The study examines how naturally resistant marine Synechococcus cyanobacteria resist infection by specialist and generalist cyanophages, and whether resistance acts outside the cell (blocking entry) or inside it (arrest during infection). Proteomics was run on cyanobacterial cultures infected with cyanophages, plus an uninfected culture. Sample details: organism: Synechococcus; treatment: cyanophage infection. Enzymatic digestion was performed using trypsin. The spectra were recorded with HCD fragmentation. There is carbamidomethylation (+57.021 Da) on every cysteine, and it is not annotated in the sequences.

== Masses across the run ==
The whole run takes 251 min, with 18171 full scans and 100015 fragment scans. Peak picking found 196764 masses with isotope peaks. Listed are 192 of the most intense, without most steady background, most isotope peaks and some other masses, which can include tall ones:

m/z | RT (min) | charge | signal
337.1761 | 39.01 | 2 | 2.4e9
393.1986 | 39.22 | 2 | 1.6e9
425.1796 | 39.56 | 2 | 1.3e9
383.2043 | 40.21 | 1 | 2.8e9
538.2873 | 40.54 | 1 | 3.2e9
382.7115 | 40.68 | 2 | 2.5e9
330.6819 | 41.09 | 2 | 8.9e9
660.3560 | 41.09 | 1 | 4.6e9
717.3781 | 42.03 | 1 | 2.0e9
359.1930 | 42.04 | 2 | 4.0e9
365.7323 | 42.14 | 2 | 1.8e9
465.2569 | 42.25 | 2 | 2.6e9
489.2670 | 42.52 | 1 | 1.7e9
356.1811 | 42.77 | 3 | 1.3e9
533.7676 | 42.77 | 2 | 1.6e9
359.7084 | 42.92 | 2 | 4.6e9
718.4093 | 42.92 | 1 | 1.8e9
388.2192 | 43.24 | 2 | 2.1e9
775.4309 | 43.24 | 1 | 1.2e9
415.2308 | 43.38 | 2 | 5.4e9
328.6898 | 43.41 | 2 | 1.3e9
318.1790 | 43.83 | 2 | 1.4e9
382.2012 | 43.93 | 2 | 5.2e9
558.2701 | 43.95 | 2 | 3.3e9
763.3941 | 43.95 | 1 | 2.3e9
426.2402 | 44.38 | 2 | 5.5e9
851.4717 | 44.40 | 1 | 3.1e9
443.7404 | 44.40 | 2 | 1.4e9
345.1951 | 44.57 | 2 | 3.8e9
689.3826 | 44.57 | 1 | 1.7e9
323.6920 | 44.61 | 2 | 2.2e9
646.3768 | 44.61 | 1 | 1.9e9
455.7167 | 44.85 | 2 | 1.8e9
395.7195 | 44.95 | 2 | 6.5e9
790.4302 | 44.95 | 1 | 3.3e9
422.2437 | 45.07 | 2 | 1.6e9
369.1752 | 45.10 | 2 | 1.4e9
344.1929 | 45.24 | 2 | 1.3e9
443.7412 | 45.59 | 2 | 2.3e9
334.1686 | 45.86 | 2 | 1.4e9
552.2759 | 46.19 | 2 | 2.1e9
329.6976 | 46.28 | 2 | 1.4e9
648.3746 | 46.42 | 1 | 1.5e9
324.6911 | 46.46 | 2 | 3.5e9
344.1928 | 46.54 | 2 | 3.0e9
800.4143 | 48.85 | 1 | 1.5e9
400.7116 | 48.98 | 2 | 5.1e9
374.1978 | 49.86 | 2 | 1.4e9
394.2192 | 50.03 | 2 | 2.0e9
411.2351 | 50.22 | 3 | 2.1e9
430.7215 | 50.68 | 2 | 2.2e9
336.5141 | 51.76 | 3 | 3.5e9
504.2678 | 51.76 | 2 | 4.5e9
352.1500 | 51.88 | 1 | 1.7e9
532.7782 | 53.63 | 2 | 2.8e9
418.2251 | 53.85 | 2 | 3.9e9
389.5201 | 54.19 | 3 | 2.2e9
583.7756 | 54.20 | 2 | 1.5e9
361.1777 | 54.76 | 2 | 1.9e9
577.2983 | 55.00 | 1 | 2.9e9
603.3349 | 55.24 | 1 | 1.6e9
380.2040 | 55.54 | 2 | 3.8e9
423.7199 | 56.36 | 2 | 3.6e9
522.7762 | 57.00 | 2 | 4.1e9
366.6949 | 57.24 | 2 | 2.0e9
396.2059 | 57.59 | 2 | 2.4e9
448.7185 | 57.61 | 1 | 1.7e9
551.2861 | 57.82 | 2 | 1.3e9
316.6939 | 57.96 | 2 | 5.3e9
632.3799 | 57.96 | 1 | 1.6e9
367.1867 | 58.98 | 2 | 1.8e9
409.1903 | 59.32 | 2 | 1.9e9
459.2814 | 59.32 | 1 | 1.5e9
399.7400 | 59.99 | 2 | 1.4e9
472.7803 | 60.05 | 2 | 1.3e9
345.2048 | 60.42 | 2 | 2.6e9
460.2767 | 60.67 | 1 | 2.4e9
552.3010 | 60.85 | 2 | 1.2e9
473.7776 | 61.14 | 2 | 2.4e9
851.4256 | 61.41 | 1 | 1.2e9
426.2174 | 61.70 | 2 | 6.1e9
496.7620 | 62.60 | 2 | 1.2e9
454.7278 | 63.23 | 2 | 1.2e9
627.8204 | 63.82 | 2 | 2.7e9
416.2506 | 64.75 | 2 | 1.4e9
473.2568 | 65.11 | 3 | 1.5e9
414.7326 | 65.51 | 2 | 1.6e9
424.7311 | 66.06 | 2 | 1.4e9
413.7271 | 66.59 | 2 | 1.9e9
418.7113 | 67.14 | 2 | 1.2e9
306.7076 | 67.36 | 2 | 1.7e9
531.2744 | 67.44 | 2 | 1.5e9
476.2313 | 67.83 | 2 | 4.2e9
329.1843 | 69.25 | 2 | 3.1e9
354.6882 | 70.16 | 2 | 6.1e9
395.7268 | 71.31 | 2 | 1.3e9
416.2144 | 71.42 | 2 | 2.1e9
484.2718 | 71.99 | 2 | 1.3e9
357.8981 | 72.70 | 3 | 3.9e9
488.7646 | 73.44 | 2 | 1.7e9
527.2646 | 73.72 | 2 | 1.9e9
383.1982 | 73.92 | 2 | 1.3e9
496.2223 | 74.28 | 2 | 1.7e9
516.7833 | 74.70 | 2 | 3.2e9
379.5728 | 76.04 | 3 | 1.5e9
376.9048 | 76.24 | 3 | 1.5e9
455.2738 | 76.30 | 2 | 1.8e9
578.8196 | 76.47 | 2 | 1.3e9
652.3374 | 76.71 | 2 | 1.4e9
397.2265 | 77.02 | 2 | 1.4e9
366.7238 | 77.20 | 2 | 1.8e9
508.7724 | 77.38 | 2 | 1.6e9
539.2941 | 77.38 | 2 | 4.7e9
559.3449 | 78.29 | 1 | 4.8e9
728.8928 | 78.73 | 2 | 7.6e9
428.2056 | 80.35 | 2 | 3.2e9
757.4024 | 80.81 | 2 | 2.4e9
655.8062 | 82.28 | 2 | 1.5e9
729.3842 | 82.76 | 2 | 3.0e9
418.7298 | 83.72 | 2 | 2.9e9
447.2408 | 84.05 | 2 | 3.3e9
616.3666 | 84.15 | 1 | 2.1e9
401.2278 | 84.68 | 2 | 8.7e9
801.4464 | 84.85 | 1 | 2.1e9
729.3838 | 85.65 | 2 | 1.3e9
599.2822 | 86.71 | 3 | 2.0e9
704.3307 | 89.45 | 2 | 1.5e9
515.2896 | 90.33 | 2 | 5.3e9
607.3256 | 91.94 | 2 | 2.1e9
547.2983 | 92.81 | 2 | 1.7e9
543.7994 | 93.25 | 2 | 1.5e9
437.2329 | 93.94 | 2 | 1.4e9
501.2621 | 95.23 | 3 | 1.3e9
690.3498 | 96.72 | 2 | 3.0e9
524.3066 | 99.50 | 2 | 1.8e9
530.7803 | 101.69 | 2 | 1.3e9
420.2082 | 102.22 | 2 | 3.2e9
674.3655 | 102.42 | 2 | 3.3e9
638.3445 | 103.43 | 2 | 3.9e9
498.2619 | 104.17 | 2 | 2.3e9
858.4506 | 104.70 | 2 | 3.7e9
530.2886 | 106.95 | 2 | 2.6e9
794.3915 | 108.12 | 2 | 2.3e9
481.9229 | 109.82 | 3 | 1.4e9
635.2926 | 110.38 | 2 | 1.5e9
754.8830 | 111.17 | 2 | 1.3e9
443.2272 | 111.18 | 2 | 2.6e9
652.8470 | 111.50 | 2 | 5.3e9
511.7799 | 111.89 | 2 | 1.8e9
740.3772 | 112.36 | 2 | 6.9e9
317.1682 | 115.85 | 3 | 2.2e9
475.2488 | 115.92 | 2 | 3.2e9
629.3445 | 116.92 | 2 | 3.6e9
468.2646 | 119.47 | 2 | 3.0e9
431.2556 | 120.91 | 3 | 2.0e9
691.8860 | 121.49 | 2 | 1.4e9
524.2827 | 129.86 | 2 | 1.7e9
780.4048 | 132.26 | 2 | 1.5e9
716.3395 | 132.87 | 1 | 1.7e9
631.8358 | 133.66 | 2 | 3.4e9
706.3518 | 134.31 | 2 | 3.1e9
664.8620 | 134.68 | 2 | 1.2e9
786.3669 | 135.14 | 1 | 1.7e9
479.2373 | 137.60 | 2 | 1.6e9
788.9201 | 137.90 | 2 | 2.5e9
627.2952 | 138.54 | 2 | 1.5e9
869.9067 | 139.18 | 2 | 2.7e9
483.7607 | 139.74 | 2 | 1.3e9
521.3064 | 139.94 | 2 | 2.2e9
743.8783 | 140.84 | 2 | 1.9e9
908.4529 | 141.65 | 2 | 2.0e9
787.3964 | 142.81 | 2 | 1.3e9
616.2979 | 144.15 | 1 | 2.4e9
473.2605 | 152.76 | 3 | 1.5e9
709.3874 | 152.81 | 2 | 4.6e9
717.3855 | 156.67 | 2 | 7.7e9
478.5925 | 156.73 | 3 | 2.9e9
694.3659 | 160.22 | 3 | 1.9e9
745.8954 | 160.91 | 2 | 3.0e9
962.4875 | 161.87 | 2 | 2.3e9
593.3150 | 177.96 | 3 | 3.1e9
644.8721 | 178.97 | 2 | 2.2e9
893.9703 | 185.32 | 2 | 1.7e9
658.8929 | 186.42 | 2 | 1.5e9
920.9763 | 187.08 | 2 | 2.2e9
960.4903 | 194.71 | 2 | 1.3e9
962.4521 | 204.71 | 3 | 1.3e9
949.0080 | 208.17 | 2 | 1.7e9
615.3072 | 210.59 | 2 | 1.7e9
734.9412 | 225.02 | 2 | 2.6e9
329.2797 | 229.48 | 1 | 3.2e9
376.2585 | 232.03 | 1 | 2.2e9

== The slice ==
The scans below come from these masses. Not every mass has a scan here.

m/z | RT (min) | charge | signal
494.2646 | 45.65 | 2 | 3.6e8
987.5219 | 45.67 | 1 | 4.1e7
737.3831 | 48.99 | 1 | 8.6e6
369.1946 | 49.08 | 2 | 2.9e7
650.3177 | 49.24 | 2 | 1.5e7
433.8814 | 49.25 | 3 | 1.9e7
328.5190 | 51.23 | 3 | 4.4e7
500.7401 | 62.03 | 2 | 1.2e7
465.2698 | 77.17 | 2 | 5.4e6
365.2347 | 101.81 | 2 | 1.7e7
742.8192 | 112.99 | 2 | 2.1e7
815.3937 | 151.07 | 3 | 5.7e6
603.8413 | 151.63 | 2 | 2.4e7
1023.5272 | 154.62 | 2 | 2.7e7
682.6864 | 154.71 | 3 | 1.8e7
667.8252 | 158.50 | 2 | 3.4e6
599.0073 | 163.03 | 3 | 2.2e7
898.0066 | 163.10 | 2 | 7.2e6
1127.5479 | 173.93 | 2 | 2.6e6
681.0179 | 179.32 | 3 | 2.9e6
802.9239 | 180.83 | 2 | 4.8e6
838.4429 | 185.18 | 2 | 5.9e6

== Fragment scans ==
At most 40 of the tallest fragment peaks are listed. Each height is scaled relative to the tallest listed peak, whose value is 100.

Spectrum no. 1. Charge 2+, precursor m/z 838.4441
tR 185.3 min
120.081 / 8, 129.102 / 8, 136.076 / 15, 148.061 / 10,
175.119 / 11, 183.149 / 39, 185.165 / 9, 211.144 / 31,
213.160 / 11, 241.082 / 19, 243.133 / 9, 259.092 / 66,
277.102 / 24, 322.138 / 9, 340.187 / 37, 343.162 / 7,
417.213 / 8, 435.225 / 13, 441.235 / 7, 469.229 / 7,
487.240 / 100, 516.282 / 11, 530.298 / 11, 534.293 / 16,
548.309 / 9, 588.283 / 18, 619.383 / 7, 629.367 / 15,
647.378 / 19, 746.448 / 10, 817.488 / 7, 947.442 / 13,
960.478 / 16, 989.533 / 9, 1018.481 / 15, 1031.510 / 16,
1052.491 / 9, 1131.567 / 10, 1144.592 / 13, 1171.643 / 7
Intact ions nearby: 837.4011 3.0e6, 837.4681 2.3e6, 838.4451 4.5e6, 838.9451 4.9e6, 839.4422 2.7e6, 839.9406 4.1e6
ID: LVTYGIVAGDVTPIEE
Match confidence: 99%
Fragment annotation: 148.061 [y1], 277.102 [y2], 487.240 [y4], 588.283 [y5], 213.160 [b2], 534.293 [b5], 647.378 [b6], 746.448 [b7], 817.488 [b8], 989.533 [b10], 259.092 [y2-18], 469.229 [y4-18], 516.282 [b5-18], 629.367 [b6-18], 1171.643 [b12-18], 185.165 [a2], 619.383 [a6], 183.149 [internal-PI-28], 211.144 [internal-PI], 243.133 [internal-IE], 322.138 [internal-TYG], 340.187 [internal-PIE], 343.162 [internal-VAGD], 435.225 [internal-TYGI], 441.235 [internal-TPIE], 136.076 [immonium Y]

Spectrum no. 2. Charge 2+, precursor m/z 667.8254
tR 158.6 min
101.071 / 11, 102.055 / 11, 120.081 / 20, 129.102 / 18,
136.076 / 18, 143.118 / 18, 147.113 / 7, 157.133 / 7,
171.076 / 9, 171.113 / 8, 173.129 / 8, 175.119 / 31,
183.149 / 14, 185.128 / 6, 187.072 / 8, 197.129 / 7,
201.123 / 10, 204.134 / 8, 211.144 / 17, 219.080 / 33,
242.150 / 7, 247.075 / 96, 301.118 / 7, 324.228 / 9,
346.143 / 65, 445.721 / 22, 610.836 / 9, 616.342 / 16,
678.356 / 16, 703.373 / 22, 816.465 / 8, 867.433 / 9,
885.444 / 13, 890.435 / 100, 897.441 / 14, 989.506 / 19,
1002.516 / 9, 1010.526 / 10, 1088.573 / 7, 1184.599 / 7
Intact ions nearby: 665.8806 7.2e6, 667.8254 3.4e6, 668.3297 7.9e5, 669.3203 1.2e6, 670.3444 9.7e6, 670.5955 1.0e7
ID: DMVVPDQFIDR
Match confidence: 99%
Fragment annotation: 175.119 [y1], 678.356 [y5], 890.435 [y7], 445.721 [y7^2], 989.506 [y8], 1088.573 [y9], 247.075 [b2], 346.143 [b3], 219.080 [a2], 197.129 [internal-VP], 101.071 [immonium Q], 120.081 [immonium F]

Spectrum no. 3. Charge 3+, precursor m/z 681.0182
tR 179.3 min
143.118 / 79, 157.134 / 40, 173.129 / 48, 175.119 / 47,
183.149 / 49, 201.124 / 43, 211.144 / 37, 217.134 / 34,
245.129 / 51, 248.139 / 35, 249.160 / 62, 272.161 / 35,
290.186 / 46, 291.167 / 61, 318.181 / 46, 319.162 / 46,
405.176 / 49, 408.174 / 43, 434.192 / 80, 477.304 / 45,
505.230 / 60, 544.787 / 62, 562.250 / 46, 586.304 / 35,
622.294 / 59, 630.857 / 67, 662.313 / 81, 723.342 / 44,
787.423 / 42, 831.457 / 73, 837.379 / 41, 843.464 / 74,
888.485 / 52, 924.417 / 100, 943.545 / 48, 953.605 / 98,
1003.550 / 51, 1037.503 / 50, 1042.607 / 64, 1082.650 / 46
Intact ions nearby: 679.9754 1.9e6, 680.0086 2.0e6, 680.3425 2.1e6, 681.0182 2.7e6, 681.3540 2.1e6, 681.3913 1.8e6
ID: LYSAIASSPILSNTFNEGR at M+1
Match confidence: 90%
Fragment annotation: 175.119 [y1], 622.294 [y5], 723.342 [y6], 837.379 [y7], 924.417 [y8], 1037.503 [y9], 1003.550 [b10], 249.160 [a2], 272.161 [internal-SAI]

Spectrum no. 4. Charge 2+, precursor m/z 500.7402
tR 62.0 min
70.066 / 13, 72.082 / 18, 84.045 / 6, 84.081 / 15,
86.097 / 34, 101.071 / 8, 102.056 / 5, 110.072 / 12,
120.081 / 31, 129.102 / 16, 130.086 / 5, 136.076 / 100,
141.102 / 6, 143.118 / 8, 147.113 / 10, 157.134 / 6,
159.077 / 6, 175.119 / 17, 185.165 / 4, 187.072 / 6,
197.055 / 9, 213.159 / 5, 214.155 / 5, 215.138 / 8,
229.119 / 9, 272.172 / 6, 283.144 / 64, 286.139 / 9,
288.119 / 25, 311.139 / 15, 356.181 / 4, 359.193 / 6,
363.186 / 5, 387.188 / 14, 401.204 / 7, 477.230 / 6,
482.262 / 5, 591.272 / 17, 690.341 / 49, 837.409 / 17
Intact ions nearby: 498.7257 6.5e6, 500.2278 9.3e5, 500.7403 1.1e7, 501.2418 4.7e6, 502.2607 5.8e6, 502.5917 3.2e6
ID: YFVNNSEK
Match confidence: 99%
Fragment annotation: 147.113 [y1], 363.186 [y3], 477.230 [y4], 591.272 [y5], 690.341 [y6], 837.409 [y7], 311.139 [b2], 129.102 [y1-18], 130.086 [y1-17], 283.144 [a2], 72.082 [immonium V], 84.045 [immonium E-18], 84.081 [immonium K-17], 102.056 [immonium E], 120.081 [immonium F], 136.076 [immonium Y]

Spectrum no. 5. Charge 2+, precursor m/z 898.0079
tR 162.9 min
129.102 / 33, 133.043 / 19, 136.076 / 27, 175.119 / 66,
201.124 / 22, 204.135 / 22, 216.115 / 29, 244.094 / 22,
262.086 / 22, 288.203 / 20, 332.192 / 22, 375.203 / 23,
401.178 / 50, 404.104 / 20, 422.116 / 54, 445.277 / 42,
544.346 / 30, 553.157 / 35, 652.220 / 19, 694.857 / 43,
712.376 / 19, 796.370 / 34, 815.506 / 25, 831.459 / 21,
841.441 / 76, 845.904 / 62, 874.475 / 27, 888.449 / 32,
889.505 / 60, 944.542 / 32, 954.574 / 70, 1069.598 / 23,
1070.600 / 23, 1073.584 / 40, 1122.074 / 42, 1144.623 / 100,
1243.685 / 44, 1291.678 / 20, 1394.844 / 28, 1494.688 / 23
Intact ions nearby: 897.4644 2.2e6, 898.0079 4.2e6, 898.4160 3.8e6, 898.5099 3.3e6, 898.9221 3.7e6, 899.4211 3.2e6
ID: REDLVIDTLPVQQLR
Match confidence: 90%
Fragment annotation: 175.119 [y1], 288.203 [y2], 954.574 [y8], 1069.598 [y9], 1394.844 [y12], 401.178 [b3], 841.441 [b7], 1070.600 [y9 isotope]
Likely interfering peptide: CTCMVAEESAIVLQGK/2 at m/z 898.43, with 204.135 [y2], 262.086 [b2], 332.192 [y3], 422.116 [b3], 445.277 [y4], 544.346 [y5], 553.157 [b4], 652.220 [b5], 944.542 [y9], 1073.584 [y10], 1144.623 [y11], 1243.685 [y12]

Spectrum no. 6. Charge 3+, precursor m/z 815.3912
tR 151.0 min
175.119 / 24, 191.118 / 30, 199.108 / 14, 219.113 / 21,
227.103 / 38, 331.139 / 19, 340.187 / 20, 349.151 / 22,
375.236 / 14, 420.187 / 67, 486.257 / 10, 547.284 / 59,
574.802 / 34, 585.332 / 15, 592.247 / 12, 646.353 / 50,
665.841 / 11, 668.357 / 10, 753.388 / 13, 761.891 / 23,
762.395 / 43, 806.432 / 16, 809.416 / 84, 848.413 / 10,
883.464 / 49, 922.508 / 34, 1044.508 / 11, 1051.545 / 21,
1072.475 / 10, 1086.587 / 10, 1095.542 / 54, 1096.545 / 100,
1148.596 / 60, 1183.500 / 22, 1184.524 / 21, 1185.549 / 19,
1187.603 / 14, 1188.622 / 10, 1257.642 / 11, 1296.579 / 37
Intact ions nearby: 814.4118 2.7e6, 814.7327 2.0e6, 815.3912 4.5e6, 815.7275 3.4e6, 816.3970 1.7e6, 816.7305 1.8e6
ID: AFETEQM[+15.9949]KSDLPEIYVGDTVR
Match confidence: 99%
Fragment annotation: 175.119 [y1], 375.236 [y3], 547.284 [y5], 646.353 [y6], 809.416 [y7], 922.508 [y8], 1051.545 [y9], 1148.596 [y10], 574.802 [y10^2], 219.113 [b2], 1183.500 [b10], 592.247 [b10^2], 1296.579 [b11], 191.118 [a2], 199.108 [internal-PE-28], 227.103 [internal-PE], 340.187 [internal-LPE]

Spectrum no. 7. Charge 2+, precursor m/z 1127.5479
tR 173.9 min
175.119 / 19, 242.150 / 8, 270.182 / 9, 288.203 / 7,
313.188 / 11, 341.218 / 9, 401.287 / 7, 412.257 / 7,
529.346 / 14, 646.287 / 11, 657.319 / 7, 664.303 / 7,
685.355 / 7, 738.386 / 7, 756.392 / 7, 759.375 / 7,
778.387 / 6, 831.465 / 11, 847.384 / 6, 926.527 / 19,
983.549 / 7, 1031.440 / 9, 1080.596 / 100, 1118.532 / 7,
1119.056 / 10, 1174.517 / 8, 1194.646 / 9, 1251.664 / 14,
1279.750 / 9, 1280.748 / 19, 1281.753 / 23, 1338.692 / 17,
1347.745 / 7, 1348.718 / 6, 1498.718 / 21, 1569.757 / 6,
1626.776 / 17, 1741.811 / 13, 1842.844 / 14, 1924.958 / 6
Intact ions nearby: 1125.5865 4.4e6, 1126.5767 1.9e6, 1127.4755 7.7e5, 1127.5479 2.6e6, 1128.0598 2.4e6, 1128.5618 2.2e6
ID: VVAAATDGACSGNPGPGGWGALLR
Match confidence: 90%
Fragment annotation: 175.119 [y1], 288.203 [y2], 401.287 [y3], 529.346 [y5], 926.527 [y9], 983.549 [y10], 1080.596 [y11], 1194.646 [y12], 1251.664 [y13], 1338.692 [y14], 1498.718 [y15], 1569.757 [y16], 1626.776 [y17], 1741.811 [y18], 1842.844 [y19], 270.182 [b3], 341.218 [b4], 412.257 [b5], 685.355 [b8], 756.392 [b9], 1174.517 [b13], 738.386 [b9-18], 1118.532 [p-18^2], 1119.056 [p-17^2], 242.150 [internal-VAA], 313.188 [internal-VAAA]

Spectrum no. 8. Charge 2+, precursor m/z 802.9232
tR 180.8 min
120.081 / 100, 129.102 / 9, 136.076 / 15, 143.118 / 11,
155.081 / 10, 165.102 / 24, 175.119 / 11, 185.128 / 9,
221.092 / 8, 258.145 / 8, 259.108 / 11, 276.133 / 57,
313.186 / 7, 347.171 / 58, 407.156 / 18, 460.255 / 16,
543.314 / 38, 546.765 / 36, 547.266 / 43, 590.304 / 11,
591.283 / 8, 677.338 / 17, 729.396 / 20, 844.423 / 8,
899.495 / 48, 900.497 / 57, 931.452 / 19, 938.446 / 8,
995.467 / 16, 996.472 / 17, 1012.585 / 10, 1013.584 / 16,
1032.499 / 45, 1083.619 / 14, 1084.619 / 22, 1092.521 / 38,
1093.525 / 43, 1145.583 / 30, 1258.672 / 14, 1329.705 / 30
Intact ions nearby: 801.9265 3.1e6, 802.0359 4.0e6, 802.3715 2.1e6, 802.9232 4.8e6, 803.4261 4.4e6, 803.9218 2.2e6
ID: FQALLTSDWPAVEK
Match confidence: 99%
Fragment annotation: 543.314 [y5], 729.396 [y6], 844.423 [y7], 931.452 [y8], 1032.499 [y9], 1145.583 [y10], 1258.672 [y11], 276.133 [b2], 347.171 [b3], 460.255 [b4], 129.102 [y1-18], 258.145 [y2-18], 259.108 [b2-17], 185.128 [internal-AL], 313.186 [internal-QAL], 120.081 [immonium F]
Likely interfering peptide: FGGPAGGGGFQSSGFPGGGFSGGGFPR/3 at m/z 801.70, with 175.119 [y1], 590.304 [y6], 677.338 [y7], 938.446 [y10], 995.467 [y11], 1092.521 [y12]

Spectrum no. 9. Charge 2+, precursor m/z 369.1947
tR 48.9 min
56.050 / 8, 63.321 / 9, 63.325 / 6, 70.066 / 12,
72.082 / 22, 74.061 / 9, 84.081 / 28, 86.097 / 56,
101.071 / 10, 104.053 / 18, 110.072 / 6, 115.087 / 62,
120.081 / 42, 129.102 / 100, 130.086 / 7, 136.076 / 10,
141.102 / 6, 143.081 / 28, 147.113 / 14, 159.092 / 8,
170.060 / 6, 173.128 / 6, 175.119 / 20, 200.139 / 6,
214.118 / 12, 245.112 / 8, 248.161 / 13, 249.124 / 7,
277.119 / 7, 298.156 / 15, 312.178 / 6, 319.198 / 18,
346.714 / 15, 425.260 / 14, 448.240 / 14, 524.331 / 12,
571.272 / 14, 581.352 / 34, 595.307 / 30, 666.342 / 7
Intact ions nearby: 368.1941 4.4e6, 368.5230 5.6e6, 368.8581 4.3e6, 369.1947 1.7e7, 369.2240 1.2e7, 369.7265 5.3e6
ID: AAFEATK
Match confidence: 99%
Fragment annotation: 147.113 [y1], 248.161 [y2], 319.198 [y3], 448.240 [y4], 595.307 [y5], 298.156 [y5^2], 666.342 [y6], 143.081 [b2], 129.102 [y1-18], 130.086 [y1-17], 115.087 [a2], 74.061 [immonium T], 84.081 [immonium K-17], 120.081 [immonium F]

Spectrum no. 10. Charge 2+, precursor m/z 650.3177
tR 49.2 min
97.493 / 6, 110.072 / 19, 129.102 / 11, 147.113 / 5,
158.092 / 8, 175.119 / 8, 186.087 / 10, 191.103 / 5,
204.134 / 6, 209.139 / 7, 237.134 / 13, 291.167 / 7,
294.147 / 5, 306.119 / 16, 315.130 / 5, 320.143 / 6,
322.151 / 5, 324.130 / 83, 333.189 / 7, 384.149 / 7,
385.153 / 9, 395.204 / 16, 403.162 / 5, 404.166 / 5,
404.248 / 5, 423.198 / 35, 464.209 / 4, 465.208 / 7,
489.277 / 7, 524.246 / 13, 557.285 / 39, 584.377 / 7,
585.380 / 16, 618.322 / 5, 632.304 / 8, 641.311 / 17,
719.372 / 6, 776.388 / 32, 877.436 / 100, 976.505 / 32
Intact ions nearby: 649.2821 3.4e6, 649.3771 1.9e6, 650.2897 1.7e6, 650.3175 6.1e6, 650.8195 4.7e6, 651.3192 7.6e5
ID: GEHVTGTEGVSAR
Match confidence: 99%
Fragment annotation: 175.119 [y1], 333.189 [y3], 489.277 [y5], 618.322 [y6], 719.372 [y7], 776.388 [y8], 877.436 [y9], 976.505 [y10], 557.285 [y11^2], 324.130 [b3], 423.198 [b4], 524.246 [b5], 158.092 [y1-17], 306.119 [b3-18], 395.204 [a4], 641.311 [p-18^2], 209.139 [internal-HV-28], 237.134 [internal-HV], 110.072 [immonium H]

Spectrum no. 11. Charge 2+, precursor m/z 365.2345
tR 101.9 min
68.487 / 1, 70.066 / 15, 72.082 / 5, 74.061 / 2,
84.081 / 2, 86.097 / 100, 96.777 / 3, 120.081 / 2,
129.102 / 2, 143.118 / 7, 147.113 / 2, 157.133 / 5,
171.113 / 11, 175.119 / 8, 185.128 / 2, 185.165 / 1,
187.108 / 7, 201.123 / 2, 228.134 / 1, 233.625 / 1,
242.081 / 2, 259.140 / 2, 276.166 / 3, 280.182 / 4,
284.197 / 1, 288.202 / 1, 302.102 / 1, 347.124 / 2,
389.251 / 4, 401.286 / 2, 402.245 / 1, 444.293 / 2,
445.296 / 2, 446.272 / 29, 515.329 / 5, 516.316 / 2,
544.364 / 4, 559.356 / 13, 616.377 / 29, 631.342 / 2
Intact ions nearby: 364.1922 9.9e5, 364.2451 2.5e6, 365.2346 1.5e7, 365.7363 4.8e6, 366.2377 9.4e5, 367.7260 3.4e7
ID: LGLGLTR
Match confidence: 99%
Fragment annotation: 175.119 [y1], 276.166 [y2], 389.251 [y3], 446.272 [y4], 559.356 [y5], 280.182 [y5^2], 616.377 [y6], 171.113 [b2], 284.197 [b3], 259.140 [y2-17], 143.118 [a2], 228.134 [internal-GLG], 74.061 [immonium T], 86.097 [immonium L/I]

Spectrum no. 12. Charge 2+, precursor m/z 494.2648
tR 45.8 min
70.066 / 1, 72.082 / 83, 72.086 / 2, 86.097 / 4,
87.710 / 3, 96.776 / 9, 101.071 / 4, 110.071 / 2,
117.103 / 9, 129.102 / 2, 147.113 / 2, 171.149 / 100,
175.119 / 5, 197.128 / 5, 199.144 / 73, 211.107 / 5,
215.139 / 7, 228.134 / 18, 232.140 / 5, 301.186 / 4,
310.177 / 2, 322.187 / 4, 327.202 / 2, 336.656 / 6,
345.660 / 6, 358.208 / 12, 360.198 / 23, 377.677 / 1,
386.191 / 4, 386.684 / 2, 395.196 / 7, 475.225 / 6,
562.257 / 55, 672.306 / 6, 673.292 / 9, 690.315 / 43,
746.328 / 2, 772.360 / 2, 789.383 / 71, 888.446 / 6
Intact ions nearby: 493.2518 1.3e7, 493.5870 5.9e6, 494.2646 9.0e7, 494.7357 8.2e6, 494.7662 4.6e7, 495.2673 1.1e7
ID: VVVQSDQGR
Match confidence: 99%
Fragment annotation: 175.119 [y1], 232.140 [y2], 360.198 [y3], 475.225 [y4], 562.257 [y5], 690.315 [y6], 345.660 [y6^2], 789.383 [y7], 395.196 [y7^2], 888.446 [y8], 199.144 [b2], 672.306 [y6-18], 673.292 [y6-17], 336.656 [y6-18^2], 772.360 [y7-17], 386.191 [y7-18^2], 386.684 [y7-17^2], 171.149 [a2], 228.134 [internal-VQ], 327.202 [internal-VVQ], 72.082 [immonium V], 101.071 [immonium Q]

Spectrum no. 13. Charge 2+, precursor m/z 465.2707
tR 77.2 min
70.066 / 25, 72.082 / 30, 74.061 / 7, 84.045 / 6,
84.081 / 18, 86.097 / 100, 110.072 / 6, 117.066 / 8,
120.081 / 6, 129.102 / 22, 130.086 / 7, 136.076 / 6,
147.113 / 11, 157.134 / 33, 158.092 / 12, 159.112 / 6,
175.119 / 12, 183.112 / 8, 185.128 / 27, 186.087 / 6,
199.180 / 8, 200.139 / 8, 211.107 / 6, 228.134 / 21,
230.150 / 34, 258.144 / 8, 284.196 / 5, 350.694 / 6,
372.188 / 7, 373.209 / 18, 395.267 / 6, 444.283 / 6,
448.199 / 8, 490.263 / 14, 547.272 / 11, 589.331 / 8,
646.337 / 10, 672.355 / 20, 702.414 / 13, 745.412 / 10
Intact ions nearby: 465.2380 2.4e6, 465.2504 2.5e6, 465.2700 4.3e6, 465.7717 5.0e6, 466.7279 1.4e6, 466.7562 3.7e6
ID: LNLVNSAAK
Match confidence: 75%
Fragment annotation: 147.113 [y1], 490.263 [y5], 589.331 [y6], 702.414 [y7], 228.134 [b2], 129.102 [y1-18], 130.086 [y1-17], 211.107 [b2-17], 200.139 [a2], 372.188 [internal-VNSA], 72.082 [immonium V], 84.081 [immonium K-17], 86.097 [immonium L/I]

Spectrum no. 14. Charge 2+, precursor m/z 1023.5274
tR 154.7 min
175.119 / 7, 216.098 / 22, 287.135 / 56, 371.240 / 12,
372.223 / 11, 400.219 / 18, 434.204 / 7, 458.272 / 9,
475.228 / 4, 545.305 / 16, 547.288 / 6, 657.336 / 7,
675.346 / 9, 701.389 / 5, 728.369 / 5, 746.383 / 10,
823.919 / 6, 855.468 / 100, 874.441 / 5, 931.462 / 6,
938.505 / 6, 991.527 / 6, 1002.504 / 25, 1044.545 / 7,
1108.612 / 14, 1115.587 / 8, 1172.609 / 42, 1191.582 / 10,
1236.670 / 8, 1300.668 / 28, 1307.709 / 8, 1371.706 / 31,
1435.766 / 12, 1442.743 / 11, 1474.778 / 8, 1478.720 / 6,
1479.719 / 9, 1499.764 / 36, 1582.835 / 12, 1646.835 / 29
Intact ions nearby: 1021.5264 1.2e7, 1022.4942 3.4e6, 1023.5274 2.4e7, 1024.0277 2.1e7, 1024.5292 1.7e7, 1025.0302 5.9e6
ID: SQAIFGAAQGLM[+15.9949]PGGVSSPVR
Match confidence: 99%
Fragment annotation: 175.119 [y1], 371.240 [y3], 458.272 [y4], 545.305 [y5], 701.389 [y7], 855.468 [y9], 1002.504 [y10], 1115.587 [y11], 1172.609 [y12], 1300.668 [y13], 1371.706 [y14], 1442.743 [y15], 1499.764 [y16], 1646.835 [y17], 823.919 [y17^2], 216.098 [b2], 287.135 [b3], 400.219 [b4], 547.288 [b5], 675.346 [b7], 746.383 [b8], 874.441 [b9], 931.462 [b10], 1044.545 [b11], 1191.582 [b12], 938.505 [y10-64], 1108.612 [y12-64], 1236.670 [y13-64], 1307.709 [y14-64], 1435.766 [y16-64], 1582.835 [y17-64], 657.336 [b7-18], 728.369 [b8-18], 372.223 [a4], 991.527 [p-64^2]

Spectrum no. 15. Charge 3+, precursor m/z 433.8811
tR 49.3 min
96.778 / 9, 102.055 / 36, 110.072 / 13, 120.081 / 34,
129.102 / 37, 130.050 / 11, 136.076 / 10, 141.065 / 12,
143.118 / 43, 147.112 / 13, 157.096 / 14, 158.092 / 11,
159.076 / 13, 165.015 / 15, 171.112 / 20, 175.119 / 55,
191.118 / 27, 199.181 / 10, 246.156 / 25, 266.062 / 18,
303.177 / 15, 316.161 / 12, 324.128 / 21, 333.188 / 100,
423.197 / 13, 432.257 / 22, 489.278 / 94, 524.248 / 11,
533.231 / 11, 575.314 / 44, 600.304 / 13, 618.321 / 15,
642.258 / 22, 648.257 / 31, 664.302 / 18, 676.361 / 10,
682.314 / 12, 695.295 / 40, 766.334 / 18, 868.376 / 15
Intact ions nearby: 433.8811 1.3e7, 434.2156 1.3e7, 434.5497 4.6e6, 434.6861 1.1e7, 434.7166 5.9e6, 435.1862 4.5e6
The same neutral mass as scan 10, at another charge and at about the same time. Recurring here: that scan's b3, b4, b5, y1, y3, y5 and y6.
ID: GEHVTGTEGVSAR
Match confidence: 99%
Fragment annotation: 175.119 [y1], 246.156 [y2], 333.188 [y3], 432.257 [y4], 489.278 [y5], 618.321 [y6], 324.128 [b3], 423.197 [b4], 524.248 [b5], 682.314 [b7], 868.376 [b9], 158.092 [y1-17], 316.161 [y3-17], 600.304 [y6-18], 664.302 [b7-18], 159.076 [a2], 129.102 [internal-GV-28], 157.096 [internal-GV], 102.055 [immonium E], 110.072 [immonium H]

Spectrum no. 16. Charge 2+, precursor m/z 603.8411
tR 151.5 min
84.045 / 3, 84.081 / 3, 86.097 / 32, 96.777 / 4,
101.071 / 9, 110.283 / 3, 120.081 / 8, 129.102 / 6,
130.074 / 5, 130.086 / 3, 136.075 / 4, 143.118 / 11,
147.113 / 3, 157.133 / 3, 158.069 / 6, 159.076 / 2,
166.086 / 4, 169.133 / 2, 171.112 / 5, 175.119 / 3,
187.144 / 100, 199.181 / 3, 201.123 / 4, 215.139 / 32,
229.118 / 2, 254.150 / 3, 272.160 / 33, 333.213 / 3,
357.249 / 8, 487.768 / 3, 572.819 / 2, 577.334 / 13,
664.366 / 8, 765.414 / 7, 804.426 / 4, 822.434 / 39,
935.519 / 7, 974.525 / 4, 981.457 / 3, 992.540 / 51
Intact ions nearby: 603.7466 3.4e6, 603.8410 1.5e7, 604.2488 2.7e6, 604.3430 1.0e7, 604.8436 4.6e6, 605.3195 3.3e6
ID: TLGLGTSPFSVK
Match confidence: 99%
Fragment annotation: 147.113 [y1], 333.213 [y3], 577.334 [y5], 664.366 [y6], 765.414 [y7], 822.434 [y8], 935.519 [y9], 992.540 [y10], 215.139 [b2], 272.160 [b3], 129.102 [y1-18], 130.086 [y1-17], 804.426 [y8-18], 974.525 [y10-18], 487.768 [y10-18^2], 254.150 [b3-18], 187.144 [a2], 143.118 [internal-LG-28], 159.076 [internal-GT], 171.112 [internal-LG], 84.081 [immonium K-17], 86.097 [immonium L/I], 120.081 [immonium F]

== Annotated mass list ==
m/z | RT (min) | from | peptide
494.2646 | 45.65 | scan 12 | VVVQSDQGR
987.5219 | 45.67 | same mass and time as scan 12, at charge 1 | VVVQSDQGR
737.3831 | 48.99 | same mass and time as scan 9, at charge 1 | AAFEATK
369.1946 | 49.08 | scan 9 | AAFEATK
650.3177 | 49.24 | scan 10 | GEHVTGTEGVSAR
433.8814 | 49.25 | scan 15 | GEHVTGTEGVSAR
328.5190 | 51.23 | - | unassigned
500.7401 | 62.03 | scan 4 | YFVNNSEK
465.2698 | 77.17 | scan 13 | LNLVNSAAK (uncertain)
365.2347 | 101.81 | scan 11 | LGLGLTR
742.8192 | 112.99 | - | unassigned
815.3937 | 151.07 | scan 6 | AFETEQM[+15.9949]KSDLPEIYVGDTVR
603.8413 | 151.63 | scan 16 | TLGLGTSPFSVK
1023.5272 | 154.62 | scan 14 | SQAIFGAAQGLM[+15.9949]PGGVSSPVR
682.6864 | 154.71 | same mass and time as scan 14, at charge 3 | SQAIFGAAQGLM[+15.9949]PGGVSSPVR
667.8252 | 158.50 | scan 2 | DMVVPDQFIDR
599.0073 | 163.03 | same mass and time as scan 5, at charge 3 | REDLVIDTLPVQQLR
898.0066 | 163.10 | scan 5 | REDLVIDTLPVQQLR
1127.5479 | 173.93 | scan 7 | VVAAATDGACSGNPGPGGWGALLR
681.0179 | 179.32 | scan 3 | LYSAIASSPILSNTFNEGR at M+1
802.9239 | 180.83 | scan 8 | FQALLTSDWPAVEK
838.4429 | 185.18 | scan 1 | LVTYGIVAGDVTPIEE